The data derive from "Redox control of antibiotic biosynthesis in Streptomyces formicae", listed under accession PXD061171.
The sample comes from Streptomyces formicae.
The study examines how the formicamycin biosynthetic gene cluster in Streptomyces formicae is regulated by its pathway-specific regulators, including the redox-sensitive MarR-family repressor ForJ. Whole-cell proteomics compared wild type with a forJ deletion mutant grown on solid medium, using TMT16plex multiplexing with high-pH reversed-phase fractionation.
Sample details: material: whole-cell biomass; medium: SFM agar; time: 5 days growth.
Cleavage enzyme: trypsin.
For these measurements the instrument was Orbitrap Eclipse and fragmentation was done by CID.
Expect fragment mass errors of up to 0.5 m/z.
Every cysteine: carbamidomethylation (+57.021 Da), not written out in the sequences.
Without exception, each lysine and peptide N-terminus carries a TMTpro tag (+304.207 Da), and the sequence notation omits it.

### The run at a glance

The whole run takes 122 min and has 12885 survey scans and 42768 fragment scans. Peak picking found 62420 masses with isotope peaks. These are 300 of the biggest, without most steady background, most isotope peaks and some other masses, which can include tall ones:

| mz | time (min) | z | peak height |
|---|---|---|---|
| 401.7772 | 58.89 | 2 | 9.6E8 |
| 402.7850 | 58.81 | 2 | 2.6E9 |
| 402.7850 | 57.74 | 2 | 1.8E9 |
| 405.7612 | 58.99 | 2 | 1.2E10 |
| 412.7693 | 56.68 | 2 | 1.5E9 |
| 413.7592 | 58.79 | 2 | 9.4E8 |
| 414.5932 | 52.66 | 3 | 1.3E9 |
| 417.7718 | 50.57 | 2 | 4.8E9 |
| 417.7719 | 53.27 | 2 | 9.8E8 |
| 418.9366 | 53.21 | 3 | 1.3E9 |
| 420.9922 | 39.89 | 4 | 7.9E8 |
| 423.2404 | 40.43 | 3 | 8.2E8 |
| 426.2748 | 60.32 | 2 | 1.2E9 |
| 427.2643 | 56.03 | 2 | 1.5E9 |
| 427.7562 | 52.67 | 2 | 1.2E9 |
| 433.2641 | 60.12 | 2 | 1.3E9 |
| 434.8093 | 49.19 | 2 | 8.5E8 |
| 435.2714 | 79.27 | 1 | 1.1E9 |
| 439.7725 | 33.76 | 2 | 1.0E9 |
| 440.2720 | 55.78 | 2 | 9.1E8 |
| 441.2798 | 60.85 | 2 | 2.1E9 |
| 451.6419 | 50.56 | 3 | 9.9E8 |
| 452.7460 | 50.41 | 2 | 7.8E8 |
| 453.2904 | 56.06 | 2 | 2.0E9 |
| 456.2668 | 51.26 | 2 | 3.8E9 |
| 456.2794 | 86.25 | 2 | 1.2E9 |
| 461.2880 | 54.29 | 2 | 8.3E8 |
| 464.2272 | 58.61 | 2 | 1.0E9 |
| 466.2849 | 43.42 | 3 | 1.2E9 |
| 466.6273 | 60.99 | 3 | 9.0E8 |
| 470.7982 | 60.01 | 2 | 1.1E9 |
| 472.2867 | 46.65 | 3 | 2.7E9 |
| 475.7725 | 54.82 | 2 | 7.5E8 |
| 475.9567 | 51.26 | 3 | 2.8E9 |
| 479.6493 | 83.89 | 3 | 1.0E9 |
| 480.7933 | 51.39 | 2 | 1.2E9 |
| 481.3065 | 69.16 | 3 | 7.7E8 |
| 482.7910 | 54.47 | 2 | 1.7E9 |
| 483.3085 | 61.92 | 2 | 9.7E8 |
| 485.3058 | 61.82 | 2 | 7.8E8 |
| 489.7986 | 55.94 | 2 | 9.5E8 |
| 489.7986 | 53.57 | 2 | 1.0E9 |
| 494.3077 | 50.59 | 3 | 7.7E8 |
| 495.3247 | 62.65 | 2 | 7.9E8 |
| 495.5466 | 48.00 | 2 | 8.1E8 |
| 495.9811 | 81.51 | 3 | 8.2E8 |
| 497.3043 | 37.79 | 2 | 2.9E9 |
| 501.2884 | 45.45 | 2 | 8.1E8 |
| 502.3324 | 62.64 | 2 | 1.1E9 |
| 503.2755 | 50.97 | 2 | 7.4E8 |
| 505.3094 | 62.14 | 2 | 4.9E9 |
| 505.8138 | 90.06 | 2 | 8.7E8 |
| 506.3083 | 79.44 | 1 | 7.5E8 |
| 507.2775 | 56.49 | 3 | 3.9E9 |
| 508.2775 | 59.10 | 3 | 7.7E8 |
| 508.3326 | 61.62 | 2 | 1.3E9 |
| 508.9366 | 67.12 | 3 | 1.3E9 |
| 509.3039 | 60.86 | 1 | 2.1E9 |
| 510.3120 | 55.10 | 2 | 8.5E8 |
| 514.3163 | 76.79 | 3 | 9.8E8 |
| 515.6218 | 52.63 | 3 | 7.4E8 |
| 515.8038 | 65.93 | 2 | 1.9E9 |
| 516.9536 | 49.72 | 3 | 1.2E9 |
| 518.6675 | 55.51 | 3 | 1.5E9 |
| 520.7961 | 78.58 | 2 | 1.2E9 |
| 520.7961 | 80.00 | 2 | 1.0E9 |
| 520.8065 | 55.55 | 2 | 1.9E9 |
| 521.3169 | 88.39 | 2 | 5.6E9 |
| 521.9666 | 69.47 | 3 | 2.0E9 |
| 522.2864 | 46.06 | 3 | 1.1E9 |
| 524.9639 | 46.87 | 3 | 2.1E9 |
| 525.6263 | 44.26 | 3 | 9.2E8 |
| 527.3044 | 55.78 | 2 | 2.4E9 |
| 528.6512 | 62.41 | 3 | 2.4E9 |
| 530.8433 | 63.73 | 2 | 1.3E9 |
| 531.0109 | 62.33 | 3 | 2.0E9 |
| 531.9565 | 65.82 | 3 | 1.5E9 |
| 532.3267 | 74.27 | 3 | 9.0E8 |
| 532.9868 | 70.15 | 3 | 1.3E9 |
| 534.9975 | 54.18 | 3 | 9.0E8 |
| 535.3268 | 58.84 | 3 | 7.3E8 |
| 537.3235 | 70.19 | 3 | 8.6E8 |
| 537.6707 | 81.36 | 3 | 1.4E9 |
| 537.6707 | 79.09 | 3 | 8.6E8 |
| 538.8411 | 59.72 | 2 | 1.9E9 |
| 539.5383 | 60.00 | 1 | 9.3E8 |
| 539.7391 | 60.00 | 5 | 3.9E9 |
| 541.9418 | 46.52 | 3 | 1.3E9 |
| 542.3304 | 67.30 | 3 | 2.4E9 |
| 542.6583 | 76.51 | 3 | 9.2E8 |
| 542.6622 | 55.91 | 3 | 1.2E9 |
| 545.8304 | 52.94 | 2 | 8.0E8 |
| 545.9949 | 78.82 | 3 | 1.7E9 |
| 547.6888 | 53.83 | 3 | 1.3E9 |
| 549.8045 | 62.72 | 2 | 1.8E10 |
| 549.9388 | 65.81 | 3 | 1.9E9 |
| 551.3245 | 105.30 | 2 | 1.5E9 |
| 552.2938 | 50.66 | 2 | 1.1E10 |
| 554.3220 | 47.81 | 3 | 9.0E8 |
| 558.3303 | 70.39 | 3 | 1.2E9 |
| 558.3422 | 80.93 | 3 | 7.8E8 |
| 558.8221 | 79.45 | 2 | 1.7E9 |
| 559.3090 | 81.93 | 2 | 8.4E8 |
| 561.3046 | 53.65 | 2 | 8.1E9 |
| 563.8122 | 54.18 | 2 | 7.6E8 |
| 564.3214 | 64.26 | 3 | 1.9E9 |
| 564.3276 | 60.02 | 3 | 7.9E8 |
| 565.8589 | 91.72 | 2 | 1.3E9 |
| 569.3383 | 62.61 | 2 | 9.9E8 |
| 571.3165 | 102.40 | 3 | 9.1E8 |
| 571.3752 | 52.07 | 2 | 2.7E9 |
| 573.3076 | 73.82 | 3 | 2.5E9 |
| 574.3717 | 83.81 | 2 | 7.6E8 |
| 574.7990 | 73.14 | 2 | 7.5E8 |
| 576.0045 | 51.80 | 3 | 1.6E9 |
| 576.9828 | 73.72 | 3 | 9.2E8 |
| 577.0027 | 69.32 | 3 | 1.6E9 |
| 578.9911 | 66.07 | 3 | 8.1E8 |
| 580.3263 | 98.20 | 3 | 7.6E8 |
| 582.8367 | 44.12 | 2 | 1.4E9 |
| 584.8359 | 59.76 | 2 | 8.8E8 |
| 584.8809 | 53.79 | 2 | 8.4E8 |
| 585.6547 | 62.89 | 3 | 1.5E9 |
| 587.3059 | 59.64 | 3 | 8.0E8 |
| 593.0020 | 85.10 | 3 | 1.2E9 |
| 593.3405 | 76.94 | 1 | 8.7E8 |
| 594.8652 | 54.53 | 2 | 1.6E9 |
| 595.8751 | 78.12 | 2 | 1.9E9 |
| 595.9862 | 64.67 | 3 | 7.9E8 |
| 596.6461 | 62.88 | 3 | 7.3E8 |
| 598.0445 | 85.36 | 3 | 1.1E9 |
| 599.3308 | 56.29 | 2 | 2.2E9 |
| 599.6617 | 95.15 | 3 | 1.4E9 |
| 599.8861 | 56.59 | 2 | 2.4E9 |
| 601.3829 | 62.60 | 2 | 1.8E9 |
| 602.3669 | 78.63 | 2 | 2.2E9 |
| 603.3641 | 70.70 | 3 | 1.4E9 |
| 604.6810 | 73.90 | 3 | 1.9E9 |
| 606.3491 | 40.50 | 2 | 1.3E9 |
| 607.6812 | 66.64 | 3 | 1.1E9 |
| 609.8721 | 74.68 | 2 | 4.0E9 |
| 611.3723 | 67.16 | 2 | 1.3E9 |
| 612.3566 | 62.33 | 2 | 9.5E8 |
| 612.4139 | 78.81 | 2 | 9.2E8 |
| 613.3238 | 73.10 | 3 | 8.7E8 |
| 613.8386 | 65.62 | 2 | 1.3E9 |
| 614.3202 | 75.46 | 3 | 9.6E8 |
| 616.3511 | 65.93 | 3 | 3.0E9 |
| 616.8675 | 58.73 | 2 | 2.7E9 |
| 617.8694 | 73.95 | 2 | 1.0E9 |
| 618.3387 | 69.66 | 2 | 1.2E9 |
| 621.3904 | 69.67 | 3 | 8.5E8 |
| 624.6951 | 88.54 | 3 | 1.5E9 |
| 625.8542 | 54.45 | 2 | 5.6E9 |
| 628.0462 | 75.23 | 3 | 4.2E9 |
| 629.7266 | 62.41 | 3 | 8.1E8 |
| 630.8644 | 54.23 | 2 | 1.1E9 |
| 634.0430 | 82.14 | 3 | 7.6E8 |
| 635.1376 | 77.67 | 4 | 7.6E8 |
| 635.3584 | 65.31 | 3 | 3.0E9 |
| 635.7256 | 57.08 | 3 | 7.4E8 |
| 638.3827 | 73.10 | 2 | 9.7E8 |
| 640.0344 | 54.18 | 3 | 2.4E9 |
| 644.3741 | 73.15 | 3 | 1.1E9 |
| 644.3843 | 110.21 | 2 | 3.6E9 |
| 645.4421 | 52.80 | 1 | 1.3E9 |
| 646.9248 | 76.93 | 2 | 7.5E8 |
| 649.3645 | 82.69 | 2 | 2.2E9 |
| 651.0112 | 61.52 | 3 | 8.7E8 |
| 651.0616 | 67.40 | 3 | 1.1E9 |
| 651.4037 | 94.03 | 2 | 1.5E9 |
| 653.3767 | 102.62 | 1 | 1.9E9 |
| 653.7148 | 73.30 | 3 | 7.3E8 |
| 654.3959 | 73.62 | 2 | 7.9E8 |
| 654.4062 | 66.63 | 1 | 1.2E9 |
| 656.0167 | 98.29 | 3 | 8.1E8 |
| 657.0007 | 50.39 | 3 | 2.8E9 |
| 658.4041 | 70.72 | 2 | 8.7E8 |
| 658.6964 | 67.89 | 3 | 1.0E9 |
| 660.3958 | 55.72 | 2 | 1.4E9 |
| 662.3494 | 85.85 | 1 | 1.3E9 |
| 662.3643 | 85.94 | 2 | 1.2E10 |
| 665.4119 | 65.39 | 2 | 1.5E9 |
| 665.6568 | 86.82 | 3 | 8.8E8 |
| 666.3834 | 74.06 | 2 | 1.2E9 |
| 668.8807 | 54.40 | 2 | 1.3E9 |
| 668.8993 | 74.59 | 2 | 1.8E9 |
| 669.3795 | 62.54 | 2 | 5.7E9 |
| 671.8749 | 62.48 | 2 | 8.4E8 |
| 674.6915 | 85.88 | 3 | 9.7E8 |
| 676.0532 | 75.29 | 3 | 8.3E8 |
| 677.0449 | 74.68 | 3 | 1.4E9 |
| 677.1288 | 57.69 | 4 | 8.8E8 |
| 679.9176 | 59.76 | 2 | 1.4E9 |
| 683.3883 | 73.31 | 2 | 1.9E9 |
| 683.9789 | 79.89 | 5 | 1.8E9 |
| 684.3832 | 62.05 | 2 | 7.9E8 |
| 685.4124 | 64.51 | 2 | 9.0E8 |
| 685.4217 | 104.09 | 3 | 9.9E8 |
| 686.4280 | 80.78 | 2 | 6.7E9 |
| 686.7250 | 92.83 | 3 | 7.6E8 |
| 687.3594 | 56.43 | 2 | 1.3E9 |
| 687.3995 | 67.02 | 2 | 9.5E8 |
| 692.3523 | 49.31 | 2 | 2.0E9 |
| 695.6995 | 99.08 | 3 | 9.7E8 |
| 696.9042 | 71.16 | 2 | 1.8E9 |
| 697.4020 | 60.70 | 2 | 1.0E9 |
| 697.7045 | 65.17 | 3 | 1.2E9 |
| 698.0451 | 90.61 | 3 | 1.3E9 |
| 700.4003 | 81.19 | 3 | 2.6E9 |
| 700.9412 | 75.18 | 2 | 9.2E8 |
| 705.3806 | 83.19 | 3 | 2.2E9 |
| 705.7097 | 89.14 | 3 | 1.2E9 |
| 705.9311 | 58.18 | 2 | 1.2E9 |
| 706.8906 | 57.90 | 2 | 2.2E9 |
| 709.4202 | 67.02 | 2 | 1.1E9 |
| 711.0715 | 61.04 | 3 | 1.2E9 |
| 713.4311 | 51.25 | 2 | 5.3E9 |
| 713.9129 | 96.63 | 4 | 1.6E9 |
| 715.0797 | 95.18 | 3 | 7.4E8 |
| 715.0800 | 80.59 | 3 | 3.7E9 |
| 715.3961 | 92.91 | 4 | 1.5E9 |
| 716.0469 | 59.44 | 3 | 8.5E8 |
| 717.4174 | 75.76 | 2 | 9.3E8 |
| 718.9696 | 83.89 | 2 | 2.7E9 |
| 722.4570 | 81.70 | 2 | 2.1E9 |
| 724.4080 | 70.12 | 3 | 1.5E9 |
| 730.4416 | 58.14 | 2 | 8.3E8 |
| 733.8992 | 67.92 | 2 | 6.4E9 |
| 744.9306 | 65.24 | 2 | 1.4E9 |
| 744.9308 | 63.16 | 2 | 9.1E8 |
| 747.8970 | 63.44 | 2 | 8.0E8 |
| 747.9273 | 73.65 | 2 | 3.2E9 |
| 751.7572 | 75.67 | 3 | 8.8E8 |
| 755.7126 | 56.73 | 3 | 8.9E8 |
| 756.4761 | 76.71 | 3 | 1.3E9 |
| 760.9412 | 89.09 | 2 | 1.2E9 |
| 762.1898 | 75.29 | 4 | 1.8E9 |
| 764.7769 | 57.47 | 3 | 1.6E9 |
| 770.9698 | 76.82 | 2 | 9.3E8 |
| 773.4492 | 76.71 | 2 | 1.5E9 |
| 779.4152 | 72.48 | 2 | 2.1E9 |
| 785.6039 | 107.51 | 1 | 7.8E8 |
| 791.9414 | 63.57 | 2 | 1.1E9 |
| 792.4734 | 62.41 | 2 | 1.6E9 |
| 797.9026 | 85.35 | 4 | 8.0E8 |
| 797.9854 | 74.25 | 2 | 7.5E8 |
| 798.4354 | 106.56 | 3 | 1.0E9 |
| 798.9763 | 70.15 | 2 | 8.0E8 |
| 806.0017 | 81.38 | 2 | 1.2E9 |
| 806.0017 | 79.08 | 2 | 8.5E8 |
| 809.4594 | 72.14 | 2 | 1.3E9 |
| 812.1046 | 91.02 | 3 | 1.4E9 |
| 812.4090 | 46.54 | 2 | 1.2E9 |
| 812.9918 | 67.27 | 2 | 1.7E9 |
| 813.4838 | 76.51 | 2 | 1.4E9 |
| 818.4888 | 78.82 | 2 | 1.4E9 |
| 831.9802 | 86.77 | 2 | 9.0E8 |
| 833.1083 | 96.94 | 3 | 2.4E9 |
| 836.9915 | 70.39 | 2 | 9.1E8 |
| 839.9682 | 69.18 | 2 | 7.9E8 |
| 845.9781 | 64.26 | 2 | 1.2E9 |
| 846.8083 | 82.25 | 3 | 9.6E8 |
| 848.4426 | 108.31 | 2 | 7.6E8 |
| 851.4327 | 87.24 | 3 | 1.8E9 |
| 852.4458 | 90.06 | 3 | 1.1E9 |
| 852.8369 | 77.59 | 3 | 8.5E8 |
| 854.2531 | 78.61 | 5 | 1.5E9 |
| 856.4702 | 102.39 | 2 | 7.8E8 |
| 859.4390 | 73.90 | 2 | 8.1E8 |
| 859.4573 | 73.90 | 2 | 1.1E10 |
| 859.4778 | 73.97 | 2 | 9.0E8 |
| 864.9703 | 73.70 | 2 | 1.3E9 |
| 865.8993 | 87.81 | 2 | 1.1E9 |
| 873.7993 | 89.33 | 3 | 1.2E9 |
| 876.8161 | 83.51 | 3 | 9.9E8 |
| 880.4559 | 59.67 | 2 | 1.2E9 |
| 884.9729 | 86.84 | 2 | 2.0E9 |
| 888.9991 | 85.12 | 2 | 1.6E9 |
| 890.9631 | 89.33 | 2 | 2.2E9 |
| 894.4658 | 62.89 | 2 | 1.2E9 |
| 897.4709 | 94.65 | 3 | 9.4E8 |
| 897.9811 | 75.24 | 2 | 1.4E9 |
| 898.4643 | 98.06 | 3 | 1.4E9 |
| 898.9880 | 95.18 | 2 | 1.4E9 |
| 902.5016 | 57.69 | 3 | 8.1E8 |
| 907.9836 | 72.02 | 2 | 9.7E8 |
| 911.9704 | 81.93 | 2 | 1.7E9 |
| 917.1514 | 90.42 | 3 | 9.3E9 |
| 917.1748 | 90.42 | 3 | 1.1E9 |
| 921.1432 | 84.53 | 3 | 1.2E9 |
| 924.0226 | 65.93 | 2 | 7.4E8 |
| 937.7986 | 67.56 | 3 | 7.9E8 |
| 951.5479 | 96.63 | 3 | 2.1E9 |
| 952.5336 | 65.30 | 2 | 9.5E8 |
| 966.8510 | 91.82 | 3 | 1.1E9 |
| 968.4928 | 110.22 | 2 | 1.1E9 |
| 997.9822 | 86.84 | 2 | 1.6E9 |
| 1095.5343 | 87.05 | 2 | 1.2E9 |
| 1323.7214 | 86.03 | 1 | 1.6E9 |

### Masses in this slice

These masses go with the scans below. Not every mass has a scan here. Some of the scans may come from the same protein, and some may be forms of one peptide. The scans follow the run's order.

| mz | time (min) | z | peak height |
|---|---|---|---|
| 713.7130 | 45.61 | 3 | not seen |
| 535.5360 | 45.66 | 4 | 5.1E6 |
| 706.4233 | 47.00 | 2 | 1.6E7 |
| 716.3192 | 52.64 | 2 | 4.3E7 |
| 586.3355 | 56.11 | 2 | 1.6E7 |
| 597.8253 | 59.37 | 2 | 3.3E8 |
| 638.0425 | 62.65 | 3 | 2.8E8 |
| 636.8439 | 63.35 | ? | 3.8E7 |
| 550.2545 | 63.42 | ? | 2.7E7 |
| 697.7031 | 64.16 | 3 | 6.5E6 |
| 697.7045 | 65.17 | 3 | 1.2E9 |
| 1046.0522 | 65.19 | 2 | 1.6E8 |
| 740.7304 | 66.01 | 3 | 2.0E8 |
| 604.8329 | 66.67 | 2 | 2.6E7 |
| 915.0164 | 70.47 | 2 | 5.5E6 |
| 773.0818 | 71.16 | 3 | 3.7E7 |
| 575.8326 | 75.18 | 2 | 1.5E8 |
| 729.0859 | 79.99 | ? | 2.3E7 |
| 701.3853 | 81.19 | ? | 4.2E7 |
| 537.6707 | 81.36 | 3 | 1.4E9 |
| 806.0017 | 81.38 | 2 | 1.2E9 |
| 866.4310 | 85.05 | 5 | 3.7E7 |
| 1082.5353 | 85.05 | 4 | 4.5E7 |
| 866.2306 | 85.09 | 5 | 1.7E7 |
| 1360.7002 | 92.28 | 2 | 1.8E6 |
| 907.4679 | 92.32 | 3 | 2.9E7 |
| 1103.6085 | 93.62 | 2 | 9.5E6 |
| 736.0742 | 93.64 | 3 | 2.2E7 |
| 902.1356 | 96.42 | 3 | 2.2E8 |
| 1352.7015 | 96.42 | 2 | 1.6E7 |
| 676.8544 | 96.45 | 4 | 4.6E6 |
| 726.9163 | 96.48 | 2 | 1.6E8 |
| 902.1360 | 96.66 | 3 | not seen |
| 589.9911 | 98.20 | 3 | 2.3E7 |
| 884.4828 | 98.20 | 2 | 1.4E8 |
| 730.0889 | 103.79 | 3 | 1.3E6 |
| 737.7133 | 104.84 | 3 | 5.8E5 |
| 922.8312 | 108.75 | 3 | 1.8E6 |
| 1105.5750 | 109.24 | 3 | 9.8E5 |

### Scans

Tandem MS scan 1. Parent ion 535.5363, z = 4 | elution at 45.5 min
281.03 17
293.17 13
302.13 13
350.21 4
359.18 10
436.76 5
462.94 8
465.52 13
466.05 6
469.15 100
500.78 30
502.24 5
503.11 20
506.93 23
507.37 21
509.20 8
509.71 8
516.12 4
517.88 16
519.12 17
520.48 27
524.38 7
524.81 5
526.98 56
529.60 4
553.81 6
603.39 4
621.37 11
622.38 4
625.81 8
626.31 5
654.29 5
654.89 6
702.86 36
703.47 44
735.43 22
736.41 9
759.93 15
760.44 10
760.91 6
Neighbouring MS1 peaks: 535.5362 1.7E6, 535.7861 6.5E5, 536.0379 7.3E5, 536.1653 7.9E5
Peak assignments:
469.15  y13+++
502.24  b2-H2O
520.48  b2
524.81  y9++
603.39  b3-H2O
621.37  b3
622.38  b3 13C
625.81  y11++
654.29  y12++
702.86  y13++
735.43  b4
736.41  b4 13C
759.93  y14++
Peptide call: NTTNPGN(+0.98)SVHLPRPSSR (prob. 85%)

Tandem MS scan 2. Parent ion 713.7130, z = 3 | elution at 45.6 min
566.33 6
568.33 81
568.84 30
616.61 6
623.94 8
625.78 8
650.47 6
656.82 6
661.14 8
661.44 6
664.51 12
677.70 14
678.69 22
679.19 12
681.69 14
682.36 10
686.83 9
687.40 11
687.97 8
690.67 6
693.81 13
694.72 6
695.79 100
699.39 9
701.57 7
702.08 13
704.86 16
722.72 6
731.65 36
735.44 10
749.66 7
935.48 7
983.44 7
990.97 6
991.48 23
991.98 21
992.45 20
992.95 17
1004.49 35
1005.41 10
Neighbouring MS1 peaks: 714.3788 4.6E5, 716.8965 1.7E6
Peak assignments:
568.33  y10++
625.78  y11++
664.51  b10++
682.36  y6-NH3
699.39  y6
735.44  b4
1004.49  b7
1005.41  b7 13C
Peptide call: NTTNPGN(+0.98)SVHLPRPSSR (prob. 60%)

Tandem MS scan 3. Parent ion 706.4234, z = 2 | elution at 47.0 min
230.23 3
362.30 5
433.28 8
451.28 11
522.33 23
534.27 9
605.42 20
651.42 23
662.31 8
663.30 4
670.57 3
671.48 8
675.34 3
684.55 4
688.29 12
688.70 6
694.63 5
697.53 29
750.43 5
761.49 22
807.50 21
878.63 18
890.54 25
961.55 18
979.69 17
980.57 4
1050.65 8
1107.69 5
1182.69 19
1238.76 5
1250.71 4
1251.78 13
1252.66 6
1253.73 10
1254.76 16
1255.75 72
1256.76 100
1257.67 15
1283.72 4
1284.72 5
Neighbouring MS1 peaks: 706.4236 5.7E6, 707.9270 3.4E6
Peak assignments:
362.30  b1
433.28  b2
451.28  y1
522.33  y2
534.27  b3
605.42  b4
651.42  y3
662.31  b5
663.30  b5 13C
697.53  precursor-H2O++
750.43  y4
761.49  b6
807.50  y5
878.63  y6
890.54  b7
961.55  b8
979.69  y7
980.57  y7 13C
1050.65  y8
Peptide call: GATAGVEAK (prob. 99%)

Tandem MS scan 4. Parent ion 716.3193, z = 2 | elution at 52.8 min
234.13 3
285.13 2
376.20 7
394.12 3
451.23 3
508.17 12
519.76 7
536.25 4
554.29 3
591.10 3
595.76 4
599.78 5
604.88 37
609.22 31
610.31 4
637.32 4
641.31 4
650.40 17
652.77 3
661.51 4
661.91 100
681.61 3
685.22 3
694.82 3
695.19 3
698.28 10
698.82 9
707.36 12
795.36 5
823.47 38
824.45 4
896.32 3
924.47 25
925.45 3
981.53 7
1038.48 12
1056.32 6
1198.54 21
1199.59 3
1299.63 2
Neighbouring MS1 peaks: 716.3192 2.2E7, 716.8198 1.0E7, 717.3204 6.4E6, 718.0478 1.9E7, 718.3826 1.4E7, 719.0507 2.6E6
Peak assignments:
234.13  y2
376.20  b1
394.12  y3
451.23  y4
508.17  y5
536.25  b2
609.22  y6
610.31  y6 13C
637.32  b3
707.36  precursor-H2O++
823.47  b4
824.45  b4 13C
896.32  y8
924.47  b5
925.45  b5 13C
981.53  b6
1038.48  b7
1056.32  y9
1198.54  b8
1199.59  b8 13C
1299.63  b9
Peptide call: ACTWTGGCTN (prob. 99%)

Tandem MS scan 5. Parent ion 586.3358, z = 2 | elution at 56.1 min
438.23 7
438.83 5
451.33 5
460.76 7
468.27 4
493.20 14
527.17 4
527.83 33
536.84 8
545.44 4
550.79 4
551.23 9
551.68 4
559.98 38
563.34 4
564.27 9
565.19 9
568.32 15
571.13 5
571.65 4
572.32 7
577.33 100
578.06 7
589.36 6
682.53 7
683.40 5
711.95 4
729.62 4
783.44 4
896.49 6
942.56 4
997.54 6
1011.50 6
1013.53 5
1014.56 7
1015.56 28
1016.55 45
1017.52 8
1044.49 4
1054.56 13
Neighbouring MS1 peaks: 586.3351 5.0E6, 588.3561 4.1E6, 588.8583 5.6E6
Peak assignments:
468.27  b1
572.32  y5-NH3
577.33  precursor-H2O++
589.36  y5
682.53  b3
783.44  b4
896.49  b5
997.54  b6
Peptide call: YDVTITR (prob. 85%)

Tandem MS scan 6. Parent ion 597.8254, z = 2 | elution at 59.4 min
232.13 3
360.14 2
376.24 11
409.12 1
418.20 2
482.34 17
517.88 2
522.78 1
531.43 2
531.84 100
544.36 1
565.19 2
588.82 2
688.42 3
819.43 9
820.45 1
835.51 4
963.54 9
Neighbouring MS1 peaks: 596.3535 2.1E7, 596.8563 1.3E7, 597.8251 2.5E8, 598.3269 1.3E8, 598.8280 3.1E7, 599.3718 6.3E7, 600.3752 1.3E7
Peak assignments:
232.13  y2
360.14  y3
376.24  b1
544.36  b3
688.42  b5
819.43  y8
820.45  y8 13C
835.51  b6
963.54  b7
Peptide call: APAGSFQVN (prob. 99%)

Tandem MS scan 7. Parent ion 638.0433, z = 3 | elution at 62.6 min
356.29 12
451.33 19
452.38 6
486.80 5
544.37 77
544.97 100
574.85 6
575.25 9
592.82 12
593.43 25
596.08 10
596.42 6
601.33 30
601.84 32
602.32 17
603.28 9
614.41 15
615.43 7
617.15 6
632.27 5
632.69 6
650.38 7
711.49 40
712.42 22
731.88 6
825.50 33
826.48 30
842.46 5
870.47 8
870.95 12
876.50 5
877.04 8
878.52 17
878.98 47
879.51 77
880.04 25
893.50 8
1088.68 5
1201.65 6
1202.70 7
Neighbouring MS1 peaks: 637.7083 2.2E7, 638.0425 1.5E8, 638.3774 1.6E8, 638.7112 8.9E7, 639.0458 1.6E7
Peak assignments:
356.29  y3++
451.33  y1
452.38  y1 13C
486.80  b6++
544.37  b7++
574.85  y7-H2O++
592.82  b8-NH3++ or b8-H2O++
596.42  y2-H2O
601.84  b8++
614.41  y2
615.43  y2 13C
711.49  y3
712.42  y3 13C
731.88  b10++
825.50  y4
842.46  b5-NH3
1201.65  b8
Peptide call: RTSPLLDNPYK (prob. 99%)

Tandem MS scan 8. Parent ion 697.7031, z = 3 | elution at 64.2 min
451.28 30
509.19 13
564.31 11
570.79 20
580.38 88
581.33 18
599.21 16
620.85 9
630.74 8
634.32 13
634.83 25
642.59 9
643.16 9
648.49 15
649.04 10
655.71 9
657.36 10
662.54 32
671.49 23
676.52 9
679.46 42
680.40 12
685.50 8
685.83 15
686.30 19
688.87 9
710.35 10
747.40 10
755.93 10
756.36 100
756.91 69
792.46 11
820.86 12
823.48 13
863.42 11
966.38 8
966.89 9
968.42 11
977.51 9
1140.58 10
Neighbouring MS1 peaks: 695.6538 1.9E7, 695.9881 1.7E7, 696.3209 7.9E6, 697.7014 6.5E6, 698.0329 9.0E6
Peak assignments:
451.28  y1
570.79  b7++
580.38  y2
581.33  y2 13C
643.16  b9++
679.46  y3
680.40  y3 13C
685.83  y10++
747.40  b11-H2O++
756.36  b11++
792.46  b4
863.42  b5
977.51  b6
1140.58  b7
Peptide call: ETWAANYGSQVEK (prob. 99%)

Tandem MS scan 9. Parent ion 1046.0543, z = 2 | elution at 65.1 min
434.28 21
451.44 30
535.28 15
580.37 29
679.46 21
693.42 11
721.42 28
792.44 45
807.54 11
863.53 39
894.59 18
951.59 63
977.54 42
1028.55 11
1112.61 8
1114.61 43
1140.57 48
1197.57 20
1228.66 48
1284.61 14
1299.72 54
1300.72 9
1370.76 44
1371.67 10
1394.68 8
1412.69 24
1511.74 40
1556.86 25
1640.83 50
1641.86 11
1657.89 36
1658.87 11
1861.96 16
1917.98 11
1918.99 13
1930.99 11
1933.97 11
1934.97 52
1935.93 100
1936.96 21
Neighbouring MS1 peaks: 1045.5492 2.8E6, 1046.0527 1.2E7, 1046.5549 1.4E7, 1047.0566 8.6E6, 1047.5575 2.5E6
The same neutral mass as scan 8, at another charge. Recurring here: that scan's b4, b5, b6, b7, y1, y2 and y3.
Peak assignments:
434.28  b1
451.44  y1
535.28  b2
580.37  y2
679.46  y3
693.42  a3
721.42  b3
792.44  b4
807.54  y4
863.53  b5
894.59  y5
951.59  y6
977.54  b6
1112.61  a7
1114.61  y7
1140.57  b7
1197.57  b8
1228.66  y8
1284.61  b9
1299.72  y9
1300.72  y9 13C
1370.76  y10
1371.67  y10 13C
1394.68  b10-H2O
1412.69  b10
1511.74  b11
1556.86  y11
1640.83  b12
1641.86  b12 13C
1657.89  y12
1658.87  y12 13C
Peptide call: ETWAANYGSQVEK (prob. 99%)

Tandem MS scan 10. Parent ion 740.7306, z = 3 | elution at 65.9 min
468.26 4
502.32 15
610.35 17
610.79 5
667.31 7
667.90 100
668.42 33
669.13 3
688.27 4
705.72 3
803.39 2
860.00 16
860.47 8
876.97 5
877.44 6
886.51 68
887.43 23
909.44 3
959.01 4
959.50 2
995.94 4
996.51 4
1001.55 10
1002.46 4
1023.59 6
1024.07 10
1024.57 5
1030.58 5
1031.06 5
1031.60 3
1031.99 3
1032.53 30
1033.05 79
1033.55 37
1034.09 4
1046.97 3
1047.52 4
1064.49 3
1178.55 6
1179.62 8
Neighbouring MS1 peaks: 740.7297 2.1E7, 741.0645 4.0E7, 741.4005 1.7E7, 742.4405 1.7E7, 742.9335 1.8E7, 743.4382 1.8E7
Peak assignments:
468.26  b1
502.32  y4
610.35  b5++
667.90  b6++
803.39  y12++
860.00  b10++
876.97  y13++
886.51  y8
887.43  y8 13C
909.44  b11++
959.01  b12++
1001.55  y9
1002.46  y9 13C
1023.59  b13++
Peptide call: YFGKDDPATDVVER (prob. 99%)

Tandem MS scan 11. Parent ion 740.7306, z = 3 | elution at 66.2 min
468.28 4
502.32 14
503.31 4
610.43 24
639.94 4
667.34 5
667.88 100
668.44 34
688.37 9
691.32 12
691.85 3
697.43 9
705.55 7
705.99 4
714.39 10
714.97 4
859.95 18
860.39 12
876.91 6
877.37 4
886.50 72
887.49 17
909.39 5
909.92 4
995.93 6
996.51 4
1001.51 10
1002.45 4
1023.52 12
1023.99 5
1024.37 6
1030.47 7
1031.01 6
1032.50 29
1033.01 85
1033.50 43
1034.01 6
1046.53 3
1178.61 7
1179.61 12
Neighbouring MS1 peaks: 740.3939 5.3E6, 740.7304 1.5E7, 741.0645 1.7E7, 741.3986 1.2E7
Same precursor as scan 10 and at about the same time. The peaks in common include scan 10's b5++, b6++, b10++, b13++, y4, y8, y9 and y13++.
Peak assignments:
468.28  b1
502.32  y4
503.31  y4 13C
610.43  b5++
667.88  b6++
859.95  b10++
876.91  y13++
886.50  y8
887.49  y8 13C
1001.51  y9
1002.45  y9 13C
1023.52  b13++
Peptide call: YFGKDDPATDVVER (prob. 90%)

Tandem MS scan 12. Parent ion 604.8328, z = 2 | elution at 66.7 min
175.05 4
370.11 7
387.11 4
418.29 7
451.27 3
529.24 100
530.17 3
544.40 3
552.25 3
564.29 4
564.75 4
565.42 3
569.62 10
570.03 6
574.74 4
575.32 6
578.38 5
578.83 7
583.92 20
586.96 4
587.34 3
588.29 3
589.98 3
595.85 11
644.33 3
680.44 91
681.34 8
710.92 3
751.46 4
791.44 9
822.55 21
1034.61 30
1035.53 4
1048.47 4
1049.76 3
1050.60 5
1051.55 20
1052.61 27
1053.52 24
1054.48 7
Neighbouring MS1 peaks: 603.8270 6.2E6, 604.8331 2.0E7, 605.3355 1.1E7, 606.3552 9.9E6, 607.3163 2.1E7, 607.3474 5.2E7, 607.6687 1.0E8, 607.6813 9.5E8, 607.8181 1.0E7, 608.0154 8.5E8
Peak assignments:
175.05  y1
418.29  b1
529.24  y5
530.17  y5 13C
565.42  b2
595.85  precursor-H2O++
644.33  y6
680.44  b3
681.34  b3 13C
751.46  b4
791.44  y7
822.55  b5
1034.61  b7
1035.53  b7 13C
Peptide call: LFDAAPDR (prob. 99%)

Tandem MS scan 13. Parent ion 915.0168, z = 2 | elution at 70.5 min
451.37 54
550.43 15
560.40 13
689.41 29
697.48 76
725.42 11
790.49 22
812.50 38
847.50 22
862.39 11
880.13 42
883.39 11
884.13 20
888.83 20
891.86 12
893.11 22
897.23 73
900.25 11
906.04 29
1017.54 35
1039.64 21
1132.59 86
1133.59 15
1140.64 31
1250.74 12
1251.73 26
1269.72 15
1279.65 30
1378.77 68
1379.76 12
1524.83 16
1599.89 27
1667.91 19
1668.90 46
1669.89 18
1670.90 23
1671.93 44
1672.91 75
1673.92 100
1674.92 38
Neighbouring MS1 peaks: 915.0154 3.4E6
Peak assignments:
451.37  y1
550.43  y2
560.40  b3
689.41  b4
697.48  y3
790.49  b5
812.50  y4
847.50  b6
906.04  precursor-H2O++
1017.54  b8
1039.64  y7
1132.59  b9
1133.59  b9 13C
1140.64  y8
1251.73  y9-H2O
1269.72  y9
1279.65  b10
1378.77  b11
1379.76  b11 13C
Peptide call: PSAETGAVDFVK (prob. 99%)

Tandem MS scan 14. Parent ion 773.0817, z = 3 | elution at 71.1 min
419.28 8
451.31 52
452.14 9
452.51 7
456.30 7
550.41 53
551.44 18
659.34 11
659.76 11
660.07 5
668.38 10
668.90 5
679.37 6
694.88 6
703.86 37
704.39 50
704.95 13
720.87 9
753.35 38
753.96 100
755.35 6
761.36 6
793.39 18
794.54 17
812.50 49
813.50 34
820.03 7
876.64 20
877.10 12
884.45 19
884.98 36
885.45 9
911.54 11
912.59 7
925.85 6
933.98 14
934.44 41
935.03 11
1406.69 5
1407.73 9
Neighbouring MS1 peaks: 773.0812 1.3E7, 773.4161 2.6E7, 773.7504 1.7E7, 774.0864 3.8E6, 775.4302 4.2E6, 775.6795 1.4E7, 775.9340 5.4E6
Relative to scan 13, the neutral mass is about 488.20 Da heavier. Recurring here: that scan's y1, y2 and y4.
Peak assignments:
419.28  b1
451.31  y1
452.14  y1 13C
456.30  y5++
550.41  y2
551.44  y2 13C
659.34  b10-H2O++
668.38  b10++
679.37  b3
694.88  b11-H2O++
703.86  b11++
753.35  b12++
793.39  b4
812.50  y4
820.03  y13++
884.45  b14++
911.54  y5
912.59  y5 13C
934.44  b15++
1406.69  b11
Peptide call: NPYNPSAETGAVDFVK (prob. 90%)

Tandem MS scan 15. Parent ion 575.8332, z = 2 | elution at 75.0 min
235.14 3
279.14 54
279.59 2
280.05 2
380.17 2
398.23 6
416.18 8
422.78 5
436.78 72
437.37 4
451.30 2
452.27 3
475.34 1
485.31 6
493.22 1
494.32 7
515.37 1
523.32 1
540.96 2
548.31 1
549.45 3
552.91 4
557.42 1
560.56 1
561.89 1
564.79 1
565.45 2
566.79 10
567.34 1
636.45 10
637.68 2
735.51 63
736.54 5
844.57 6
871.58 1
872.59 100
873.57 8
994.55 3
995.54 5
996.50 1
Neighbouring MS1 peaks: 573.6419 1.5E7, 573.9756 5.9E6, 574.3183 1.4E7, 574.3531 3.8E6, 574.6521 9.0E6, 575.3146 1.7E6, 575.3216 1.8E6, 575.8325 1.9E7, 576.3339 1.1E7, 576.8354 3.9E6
Peak assignments:
279.14  y2
398.23  y3-H2O
416.18  y3
436.78  b5++
452.27  b1
485.31  b6++
565.45  b2
566.79  precursor-H2O++
636.45  b3
735.51  b4
736.54  b4 13C
844.57  a5
872.59  b5
873.57  b5 13C
Peptide call: FIAVHPY (prob. 99%)

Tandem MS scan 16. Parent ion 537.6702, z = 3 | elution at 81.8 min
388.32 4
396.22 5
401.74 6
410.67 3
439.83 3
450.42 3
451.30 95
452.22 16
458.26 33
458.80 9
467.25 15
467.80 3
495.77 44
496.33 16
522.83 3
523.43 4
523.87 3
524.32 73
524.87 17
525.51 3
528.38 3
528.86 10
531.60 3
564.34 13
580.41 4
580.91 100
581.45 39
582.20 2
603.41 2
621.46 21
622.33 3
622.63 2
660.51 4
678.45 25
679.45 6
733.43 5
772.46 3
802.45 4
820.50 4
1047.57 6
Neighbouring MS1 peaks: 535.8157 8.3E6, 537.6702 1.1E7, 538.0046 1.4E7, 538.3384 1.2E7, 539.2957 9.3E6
Peak assignments:
396.22  y5++
401.74  b5-H2O++
410.67  b5++
439.83  y6++
451.30  y1
452.22  y1 13C
458.26  b6-H2O++
467.25  b6++
495.77  b7++
524.32  b8++
564.34  y2
580.91  b9++
603.41  y3-H2O
621.46  y3
622.33  y3 13C
660.51  y4-H2O
678.45  y4
679.45  y4 13C
733.43  b4
802.45  b5-H2O
820.50  b5
1047.57  b8
Peptide call: SLEVSLGGLK (prob. 99%)

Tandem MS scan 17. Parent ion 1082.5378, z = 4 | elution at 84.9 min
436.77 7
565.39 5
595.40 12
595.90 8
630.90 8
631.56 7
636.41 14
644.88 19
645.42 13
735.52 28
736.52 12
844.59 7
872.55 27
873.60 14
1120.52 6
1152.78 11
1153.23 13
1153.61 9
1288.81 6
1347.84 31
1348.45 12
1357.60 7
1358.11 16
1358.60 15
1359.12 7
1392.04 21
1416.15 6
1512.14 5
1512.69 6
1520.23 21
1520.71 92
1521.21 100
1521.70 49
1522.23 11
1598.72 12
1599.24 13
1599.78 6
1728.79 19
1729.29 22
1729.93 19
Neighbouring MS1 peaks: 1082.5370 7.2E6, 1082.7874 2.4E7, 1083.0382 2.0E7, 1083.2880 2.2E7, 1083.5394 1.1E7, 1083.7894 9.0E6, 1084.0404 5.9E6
Compared with scan 15, this peptide measures about 3176.47 Da heavier. Recurring here: scan 15's b2, b3, b4, b5 and b5++.
Peak assignments:
436.77  b5++
565.39  b2
595.40  b8++
636.41  b3
644.88  b9++
735.52  b4
736.52  b4 13C
844.59  a5
872.55  b5
873.60  b5 13C
1152.78  y30+++
1288.81  b9
1358.11  y23++
1520.23  y26++
1598.72  y28++
1728.79  y30++
Peptide call: FIAVHPYGVPLDSTSSIVCYPNYENPANTCRPDLR (prob. 90%)

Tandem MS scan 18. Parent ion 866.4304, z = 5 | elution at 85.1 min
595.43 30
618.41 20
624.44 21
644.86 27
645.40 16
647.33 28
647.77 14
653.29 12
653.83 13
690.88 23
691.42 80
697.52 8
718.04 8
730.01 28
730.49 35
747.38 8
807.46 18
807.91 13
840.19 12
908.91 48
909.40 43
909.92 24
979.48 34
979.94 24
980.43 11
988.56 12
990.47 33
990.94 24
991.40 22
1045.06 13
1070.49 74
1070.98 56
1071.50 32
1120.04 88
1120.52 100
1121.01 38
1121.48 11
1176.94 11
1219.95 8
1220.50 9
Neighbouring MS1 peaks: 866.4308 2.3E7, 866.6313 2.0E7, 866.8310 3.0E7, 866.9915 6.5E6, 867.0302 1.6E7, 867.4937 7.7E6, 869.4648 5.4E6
Peak assignments:
595.43  b8++
618.41  b3-H2O
644.86  b9++
807.46  b12++
908.91  y15++
988.56  b16++
990.47  y16++
1045.06  b17++
1070.49  y17++
1120.04  y18++
1176.94  y19++
1220.50  y20++
Peptide call: FIAVHPYGVPLDSTSSIVCYPNYENPANTCRPDLR selected as M+1 (prob. 85%)

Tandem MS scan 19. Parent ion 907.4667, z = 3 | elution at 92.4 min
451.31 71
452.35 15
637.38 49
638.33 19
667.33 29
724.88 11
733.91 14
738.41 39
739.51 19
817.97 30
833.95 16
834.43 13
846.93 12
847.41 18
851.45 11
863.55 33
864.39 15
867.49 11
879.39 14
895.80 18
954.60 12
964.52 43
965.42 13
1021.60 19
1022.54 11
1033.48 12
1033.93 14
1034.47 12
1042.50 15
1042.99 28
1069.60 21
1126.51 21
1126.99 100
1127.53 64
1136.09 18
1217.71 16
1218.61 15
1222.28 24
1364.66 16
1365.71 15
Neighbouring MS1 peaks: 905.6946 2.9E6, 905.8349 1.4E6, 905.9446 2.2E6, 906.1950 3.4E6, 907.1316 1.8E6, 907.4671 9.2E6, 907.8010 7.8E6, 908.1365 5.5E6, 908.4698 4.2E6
Peak assignments:
451.31  y1
452.35  y1 13C
637.38  y2
638.33  y2 13C
667.33  b3
738.41  y3
739.51  y3 13C
863.55  b5
864.39  b5 13C
867.49  y4
879.39  y12++
954.60  y5
964.52  b6
965.42  b6 13C
1021.60  b7
1022.54  b7 13C
1033.48  b16-H2O++
1042.99  b16++
1069.60  y6
1217.71  b9
1218.61  b9 13C
1364.66  b10
1365.71  b10 13C
Peptide call: M(+15.99)TNPVTGPVFTWDSETWK (prob. 99%)

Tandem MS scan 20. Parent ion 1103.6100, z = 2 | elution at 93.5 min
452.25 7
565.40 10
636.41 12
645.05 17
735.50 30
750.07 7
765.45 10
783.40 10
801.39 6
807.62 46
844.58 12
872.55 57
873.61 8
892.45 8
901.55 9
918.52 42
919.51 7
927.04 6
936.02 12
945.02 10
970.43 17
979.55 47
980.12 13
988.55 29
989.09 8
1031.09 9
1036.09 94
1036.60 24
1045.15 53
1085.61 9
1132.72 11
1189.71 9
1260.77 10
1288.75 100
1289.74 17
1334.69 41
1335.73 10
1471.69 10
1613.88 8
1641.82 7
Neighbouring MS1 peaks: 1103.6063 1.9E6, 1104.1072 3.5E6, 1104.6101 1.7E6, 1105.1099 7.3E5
Compared with scan 15, this peptide measures about 1055.55 Da heavier. Recurring here: scan 15's b1, b2, b3, b4 and b5. Moved by the same mass: scan 15's y2 to 1334.69 (y13 here), y3 to 1471.69 (y14 here).
Peak assignments:
452.25  b1
565.40  b2
636.41  b3
645.05  b9++
735.50  b4
750.07  b11++
807.62  b12++
844.58  a5
872.55  b5
873.61  b5 13C
901.55  b14++
918.52  y9
919.51  y9 13C
945.02  b15++
979.55  b16-H2O++
988.55  b16++
1036.09  b17-H2O++
1045.15  b17++
1132.72  b7
1189.71  b8
1260.77  a9
1288.75  b9
1289.74  b9 13C
1334.69  y13
1335.73  y13 13C
1471.69  y14
1613.88  b12
1641.82  y16
Peptide call: FIAVHPYGVPLDSTSSIV (prob. 99%)

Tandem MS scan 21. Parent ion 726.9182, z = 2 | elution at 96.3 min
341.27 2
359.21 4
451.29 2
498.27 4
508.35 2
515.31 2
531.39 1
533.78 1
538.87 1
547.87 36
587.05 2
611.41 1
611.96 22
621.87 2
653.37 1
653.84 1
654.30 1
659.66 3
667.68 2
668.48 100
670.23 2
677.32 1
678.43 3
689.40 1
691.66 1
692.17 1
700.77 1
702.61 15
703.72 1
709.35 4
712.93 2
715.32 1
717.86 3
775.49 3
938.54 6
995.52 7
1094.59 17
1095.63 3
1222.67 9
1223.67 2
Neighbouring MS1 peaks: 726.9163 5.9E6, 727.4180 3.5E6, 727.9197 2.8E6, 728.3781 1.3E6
Peak assignments:
359.21  y3
498.27  y5-NH3
678.43  y6
717.86  precursor-H2O++
775.49  b4
938.54  b5
995.52  b6
1094.59  b7
1095.63  b7 13C
1222.67  b8
1223.67  b8 13C
Peptide call: LIDEYGVQLV (prob. 99%)

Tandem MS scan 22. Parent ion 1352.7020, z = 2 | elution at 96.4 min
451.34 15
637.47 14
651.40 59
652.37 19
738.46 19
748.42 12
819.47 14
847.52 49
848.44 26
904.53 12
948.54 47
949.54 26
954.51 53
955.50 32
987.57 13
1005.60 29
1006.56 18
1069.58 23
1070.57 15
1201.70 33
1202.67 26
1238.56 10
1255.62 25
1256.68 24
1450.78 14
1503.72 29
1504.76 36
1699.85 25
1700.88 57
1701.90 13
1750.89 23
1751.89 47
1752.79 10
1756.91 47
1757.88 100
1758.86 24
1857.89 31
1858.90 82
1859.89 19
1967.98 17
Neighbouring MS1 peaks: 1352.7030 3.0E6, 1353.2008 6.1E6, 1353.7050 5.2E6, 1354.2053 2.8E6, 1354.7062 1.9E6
Against scan 19, the neutral mass is about 15.99 Da lighter. The peaks in common include scan 19's y1, y2, y3, y5 and y6. Moved by the same mass: that scan's b3 to 651.40, b5 to 847.52, b6 to 948.54, b7 to 1005.60, b9 to 1201.70.
Peak assignments:
451.34  y1
637.47  y2
651.40  b3
652.37  b3 13C
738.46  y3
748.42  b4
819.47  a5
847.52  b5
848.44  b5 13C
948.54  b6
949.54  b6 13C
954.51  y5
955.50  y5 13C
987.57  b7-H2O
1005.60  b7
1006.56  b7 13C
1069.58  y6
1070.57  y6 13C
1201.70  b9
1202.67  b9 13C
1238.56  y7-NH3
1255.62  y7
1256.68  y7 13C
1503.72  y9
1699.85  y11
1750.89  b13
1756.91  y12
1857.89  y13
Peptide call: MTNPVTGPVFTWDSETWK (prob. 99%)

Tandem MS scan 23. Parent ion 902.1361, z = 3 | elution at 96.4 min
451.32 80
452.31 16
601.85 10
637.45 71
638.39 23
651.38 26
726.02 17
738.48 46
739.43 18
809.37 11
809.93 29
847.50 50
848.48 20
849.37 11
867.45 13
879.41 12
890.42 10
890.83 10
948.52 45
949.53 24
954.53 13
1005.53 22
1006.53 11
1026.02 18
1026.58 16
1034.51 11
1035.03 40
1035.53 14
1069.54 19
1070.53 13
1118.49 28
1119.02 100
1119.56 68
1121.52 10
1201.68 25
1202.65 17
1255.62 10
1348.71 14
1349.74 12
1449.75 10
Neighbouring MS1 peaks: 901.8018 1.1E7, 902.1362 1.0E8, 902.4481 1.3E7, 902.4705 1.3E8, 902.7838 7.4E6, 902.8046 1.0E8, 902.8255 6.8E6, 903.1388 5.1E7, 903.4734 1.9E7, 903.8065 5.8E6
The same neutral mass as scan 22, in a different charge state and at about the same time. Recurring here: scan 22's b7, b9, y1, y2, y3, y5, y6 and y7.
Peak assignments:
451.32  y1
452.31  y1 13C
637.45  y2
638.39  y2 13C
651.38  b3
738.48  y3
739.43  y3 13C
809.37  b12-H2O++
847.50  b5
848.48  b5 13C
867.45  y4
879.41  y12++
948.52  b6
949.53  b6 13C
954.53  y5
1005.53  b7
1006.53  b7 13C
1034.51  b16++
1069.54  y6
1070.53  y6 13C
1119.02  b17-H2O++
1201.68  b9
1202.65  b9 13C
1255.62  y7
1348.71  b10
1349.74  b10 13C
1449.75  b11
Peptide call: MTNPVTGPVFTWDSETWK (prob. 99%)

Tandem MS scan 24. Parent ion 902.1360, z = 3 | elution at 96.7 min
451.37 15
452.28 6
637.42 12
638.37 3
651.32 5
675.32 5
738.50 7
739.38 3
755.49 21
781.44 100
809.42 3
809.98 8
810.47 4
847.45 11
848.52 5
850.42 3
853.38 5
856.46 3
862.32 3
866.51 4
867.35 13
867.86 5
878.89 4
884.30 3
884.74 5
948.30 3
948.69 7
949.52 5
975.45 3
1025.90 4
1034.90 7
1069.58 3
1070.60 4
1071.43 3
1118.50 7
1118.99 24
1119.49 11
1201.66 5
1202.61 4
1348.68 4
The same precursor as scan 23 and at about the same time. The peaks in common include that scan's b3, b5, b9, b10, y1, y2, y3 and y6.
Peak assignments:
451.37  y1
452.28  y1 13C
637.42  y2
638.37  y2 13C
651.32  b3
738.50  y3
739.38  y3 13C
809.42  b12-H2O++
847.45  b5
848.52  b5 13C
878.89  y12++
1069.58  y6
1118.99  b17-H2O++ or b17-NH3++
1201.66  b9
1202.61  b9 13C
1348.68  b10
Peptide call: MTNPVTGPVFTWDSETWK (prob. 99%)

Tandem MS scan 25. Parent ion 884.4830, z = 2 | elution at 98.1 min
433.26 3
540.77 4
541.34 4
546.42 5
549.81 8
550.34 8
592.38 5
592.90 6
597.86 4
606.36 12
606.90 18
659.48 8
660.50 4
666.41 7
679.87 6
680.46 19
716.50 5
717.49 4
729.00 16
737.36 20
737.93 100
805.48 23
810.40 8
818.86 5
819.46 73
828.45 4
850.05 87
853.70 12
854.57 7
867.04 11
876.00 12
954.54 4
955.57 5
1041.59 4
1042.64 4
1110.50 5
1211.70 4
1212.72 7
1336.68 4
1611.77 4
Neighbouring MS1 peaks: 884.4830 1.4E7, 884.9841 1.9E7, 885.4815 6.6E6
Peak assignments:
433.26  b1
546.42  b2
549.81  b8++
606.36  b9++
659.48  b3
660.50  b3 13C
716.50  b4
737.36  b11++
853.70  b5
854.57  b5 13C
954.54  b6
1041.59  b7
1211.70  b9
Peptide call: QLLGHTSGLFDYL (prob. 99%)

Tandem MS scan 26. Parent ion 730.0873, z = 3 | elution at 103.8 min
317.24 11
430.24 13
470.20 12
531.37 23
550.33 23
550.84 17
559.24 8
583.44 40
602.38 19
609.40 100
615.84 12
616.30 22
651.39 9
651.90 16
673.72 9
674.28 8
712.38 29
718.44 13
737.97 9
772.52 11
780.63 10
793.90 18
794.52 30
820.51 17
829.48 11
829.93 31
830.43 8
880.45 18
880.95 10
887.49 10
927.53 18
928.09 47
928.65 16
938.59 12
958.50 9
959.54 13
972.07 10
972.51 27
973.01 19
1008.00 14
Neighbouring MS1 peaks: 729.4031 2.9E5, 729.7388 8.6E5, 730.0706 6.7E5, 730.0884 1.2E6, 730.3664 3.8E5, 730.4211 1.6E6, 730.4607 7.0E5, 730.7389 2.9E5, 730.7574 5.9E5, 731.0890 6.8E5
Peak assignments:
317.24  y3
430.24  y4
531.37  y5
602.38  y6
615.84  b9++
651.39  b10++
772.52  y8
793.90  b13++
820.51  b5
829.93  b14++
887.49  y9
958.50  y10
972.07  b17++
Peptide call: SVELSPTVLADGLATLAAR (prob. 90%)

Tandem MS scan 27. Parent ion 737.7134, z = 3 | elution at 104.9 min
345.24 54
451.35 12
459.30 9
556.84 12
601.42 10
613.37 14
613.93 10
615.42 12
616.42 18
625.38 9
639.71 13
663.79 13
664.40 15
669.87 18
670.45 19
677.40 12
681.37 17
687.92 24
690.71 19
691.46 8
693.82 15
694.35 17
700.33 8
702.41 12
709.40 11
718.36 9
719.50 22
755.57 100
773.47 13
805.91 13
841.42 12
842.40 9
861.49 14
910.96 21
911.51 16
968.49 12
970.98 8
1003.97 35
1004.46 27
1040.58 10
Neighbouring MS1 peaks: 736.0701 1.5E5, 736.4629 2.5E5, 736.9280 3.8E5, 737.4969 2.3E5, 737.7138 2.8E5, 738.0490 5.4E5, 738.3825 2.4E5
Peak assignments:
601.42  b3-H2O
625.38  b10-H2O++
700.33  y6-H2O
718.36  y6
861.49  b14++
910.96  b15++
968.49  b16++
1003.97  b17++
Peptide call: GEQAYAQGTGLIDIVDAW (prob. 60%)

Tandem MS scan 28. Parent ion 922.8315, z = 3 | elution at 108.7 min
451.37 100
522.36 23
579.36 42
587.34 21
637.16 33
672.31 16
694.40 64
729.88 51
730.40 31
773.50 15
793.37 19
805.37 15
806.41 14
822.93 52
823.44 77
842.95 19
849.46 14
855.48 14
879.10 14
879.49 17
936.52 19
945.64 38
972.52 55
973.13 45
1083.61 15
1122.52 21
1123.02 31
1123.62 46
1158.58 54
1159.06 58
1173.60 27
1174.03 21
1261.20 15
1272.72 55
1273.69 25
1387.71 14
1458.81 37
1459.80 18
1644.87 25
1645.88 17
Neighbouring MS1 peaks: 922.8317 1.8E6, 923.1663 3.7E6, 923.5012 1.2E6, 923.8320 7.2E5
Peak assignments:
451.37  y1
522.36  y2
579.36  y3
587.34  b9++
637.16  b10++
694.40  y4
729.88  b12++
805.37  y5-H2O
822.93  b13++
823.44  y5
936.52  y6
945.64  b7
972.52  b16++
1122.52  y8
1123.02  b19++
1159.06  b20++
1173.60  b9
1272.72  b10
1273.69  b10 13C
1387.71  b11
1458.81  b12
1459.80  b12 13C
1644.87  b13
1645.88  b13 13C
Peptide call: AQGTGLIDIVDAWDAIEDGAK (prob. 99%)

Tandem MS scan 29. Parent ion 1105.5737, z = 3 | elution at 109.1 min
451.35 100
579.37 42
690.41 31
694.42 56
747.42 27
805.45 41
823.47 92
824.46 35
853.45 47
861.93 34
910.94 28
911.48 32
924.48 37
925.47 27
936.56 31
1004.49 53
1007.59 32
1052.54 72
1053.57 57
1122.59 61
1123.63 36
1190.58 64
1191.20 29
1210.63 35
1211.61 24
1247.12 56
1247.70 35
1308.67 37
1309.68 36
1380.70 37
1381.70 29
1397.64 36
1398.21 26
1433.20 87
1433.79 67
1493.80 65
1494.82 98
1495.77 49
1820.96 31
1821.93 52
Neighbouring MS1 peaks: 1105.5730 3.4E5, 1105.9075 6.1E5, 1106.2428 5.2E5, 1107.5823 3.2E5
Against scan 28, this peptide measures about 548.23 Da heavier. The peaks in common include that scan's y1, y3, y4, y5, y6 and y8. Moved by the same mass, divided by the ion's charge: that scan's b7 to 1493.80 (b12 here), b9++ to 861.93 (b14++ here), b10 to 1820.96 (b15 here), b10++ to 910.94 (b15++ here), b12++ to 1004.49 (b17++ here).
Peak assignments:
451.35  y1
579.37  y3
690.41  b4
694.42  y4
747.42  b12++
823.47  y5
824.46  y5 13C
853.45  b5
861.93  b14++
910.94  b15++
924.48  b6
925.47  b6 13C
936.56  y6
1004.49  b17++
1007.59  y7
1052.54  b7
1053.57  b7 13C
1122.59  y8
1123.63  y8 13C
1190.58  b20++
1210.63  b9
1211.61  b9 13C
1247.12  b21++
1308.67  y9
1309.68  y9 13C
1380.70  b11
1381.70  b11 13C
1397.64  b24++
1433.20  b25++
1493.80  b12
1494.82  y11
1495.77  y11 13C
1820.96  b15
1821.93  y14
Peptide call: GEQAYAQGTGLIDIVDAWDAIEDGAK (prob. 99%)

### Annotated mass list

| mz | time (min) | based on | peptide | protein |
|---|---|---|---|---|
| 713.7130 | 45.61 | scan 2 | NTTNPGN(+0.98)SVHLPRPSSR (uncertain) | D-alanyl-D-alanine carboxypeptidase (A0A291QMI9), if the peptide is right |
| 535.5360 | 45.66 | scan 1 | NTTNPGN(+0.98)SVHLPRPSSR | D-alanyl-D-alanine carboxypeptidase (A0A291QMI9) |
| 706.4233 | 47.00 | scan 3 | GATAGVEAK | Outer membrane stress sensor protease DegS (A0A291Q840) |
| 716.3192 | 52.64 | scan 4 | ACTWTGGCTN | Outer membrane stress sensor protease DegS (A0A291Q840) |
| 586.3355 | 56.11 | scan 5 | YDVTITR | Outer membrane stress sensor protease DegS (A0A291Q840) |
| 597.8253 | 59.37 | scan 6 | APAGSFQVN | Outer membrane stress sensor protease DegS (A0A291Q840) |
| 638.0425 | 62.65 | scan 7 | RTSPLLDNPYK | Outer membrane stress sensor protease DegS (A0A291Q840) |
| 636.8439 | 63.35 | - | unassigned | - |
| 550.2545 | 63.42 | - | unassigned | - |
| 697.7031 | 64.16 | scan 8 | ETWAANYGSQVEK | Outer membrane stress sensor protease DegS (A0A291Q840) |
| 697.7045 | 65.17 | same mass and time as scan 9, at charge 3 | ETWAANYGSQVEK | Outer membrane stress sensor protease DegS (A0A291Q840) |
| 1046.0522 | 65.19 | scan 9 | ETWAANYGSQVEK | Outer membrane stress sensor protease DegS (A0A291Q840) |
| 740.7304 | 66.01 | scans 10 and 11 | YFGKDDPATDVVER | Outer membrane stress sensor protease DegS (A0A291Q840) |
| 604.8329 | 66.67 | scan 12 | LFDAAPDR | D-alanyl-D-alanine carboxypeptidase (A0A291QMI9) |
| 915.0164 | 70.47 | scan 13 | PSAETGAVDFVK | Outer membrane stress sensor protease DegS (A0A291Q840) |
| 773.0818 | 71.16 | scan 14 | NPYNPSAETGAVDFVK | Outer membrane stress sensor protease DegS (A0A291Q840) |
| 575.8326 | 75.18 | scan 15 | FIAVHPY | Outer membrane stress sensor protease DegS (A0A291Q840) |
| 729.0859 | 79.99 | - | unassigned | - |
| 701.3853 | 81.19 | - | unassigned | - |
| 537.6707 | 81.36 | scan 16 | SLEVSLGGLK | Outer membrane stress sensor protease DegS (A0A291Q840) |
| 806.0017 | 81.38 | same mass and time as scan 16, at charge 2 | SLEVSLGGLK | Outer membrane stress sensor protease DegS (A0A291Q840) |
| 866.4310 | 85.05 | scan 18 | FIAVHPYGVPLDSTSSIVCYPNYENPANTCRPDLR selected as M+1 | Outer membrane stress sensor protease DegS (A0A291Q840) |
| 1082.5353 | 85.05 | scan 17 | FIAVHPYGVPLDSTSSIVCYPNYENPANTCRPDLR | Outer membrane stress sensor protease DegS (A0A291Q840) |
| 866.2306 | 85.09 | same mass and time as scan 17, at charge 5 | FIAVHPYGVPLDSTSSIVCYPNYENPANTCRPDLR | Outer membrane stress sensor protease DegS (A0A291Q840) |
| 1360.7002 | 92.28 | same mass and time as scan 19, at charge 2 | M(+15.99)TNPVTGPVFTWDSETWK | Outer membrane stress sensor protease DegS (A0A291Q840) |
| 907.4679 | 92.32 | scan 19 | M(+15.99)TNPVTGPVFTWDSETWK | Outer membrane stress sensor protease DegS (A0A291Q840) |
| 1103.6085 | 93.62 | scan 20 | FIAVHPYGVPLDSTSSIV | Outer membrane stress sensor protease DegS (A0A291Q840) |
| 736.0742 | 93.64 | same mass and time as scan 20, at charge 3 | FIAVHPYGVPLDSTSSIV | Outer membrane stress sensor protease DegS (A0A291Q840) |
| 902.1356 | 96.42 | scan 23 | MTNPVTGPVFTWDSETWK | Outer membrane stress sensor protease DegS (A0A291Q840) |
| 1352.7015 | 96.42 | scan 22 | MTNPVTGPVFTWDSETWK | Outer membrane stress sensor protease DegS (A0A291Q840) |
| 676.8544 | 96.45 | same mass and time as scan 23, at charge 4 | MTNPVTGPVFTWDSETWK | Outer membrane stress sensor protease DegS (A0A291Q840) |
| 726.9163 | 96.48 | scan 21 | LIDEYGVQLV | Outer membrane stress sensor protease DegS (A0A291Q840) |
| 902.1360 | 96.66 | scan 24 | MTNPVTGPVFTWDSETWK | Outer membrane stress sensor protease DegS (A0A291Q840) |
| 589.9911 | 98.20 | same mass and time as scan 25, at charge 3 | QLLGHTSGLFDYL | D-alanyl-D-alanine carboxypeptidase (A0A291QMI9) |
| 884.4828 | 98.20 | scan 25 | QLLGHTSGLFDYL | D-alanyl-D-alanine carboxypeptidase (A0A291QMI9) |
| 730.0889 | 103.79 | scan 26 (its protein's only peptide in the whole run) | SVELSPTVLADGLATLAAR | D-3-phosphoglycerate dehydrogenase (A0A291Q6Z6) (rests on one peptide) |
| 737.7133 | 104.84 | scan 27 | GEQAYAQGTGLIDIVDAW (uncertain) | Outer membrane stress sensor protease DegS (A0A291Q840), if the peptide is right |
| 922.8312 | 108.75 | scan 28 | AQGTGLIDIVDAWDAIEDGAK | Outer membrane stress sensor protease DegS (A0A291Q840) |
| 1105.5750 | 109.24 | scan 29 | GEQAYAQGTGLIDIVDAWDAIEDGAK | Outer membrane stress sensor protease DegS (A0A291Q840) |

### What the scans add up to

- Scans 1, 12 and 25: 3 peptides of D-alanyl-D-alanine carboxypeptidase (KY5_7901, A0A291QMI9). These scans cover residues 142-154, 237-253 and 258-265 of its 387 residues. Scan 2 may belong here too.
- Scans 3, 4, 5, 6, 7, 8, 9, 10, 11, 13, 14, 15, 16, 17, 18, 19, 20, 21, 22, 23, 24, 28 and 29: 17 peptides of Outer membrane stress sensor protease DegS (KY5_2774, A0A291Q840). These scans cover residues 171-186, 242-268, 332-345, 414-423, 466-475, 507-519, 620-645, 685-691, 802-811, 818-852, 870-880 and 1047-1055 of its 1094 residues. Scan 27 may belong here too.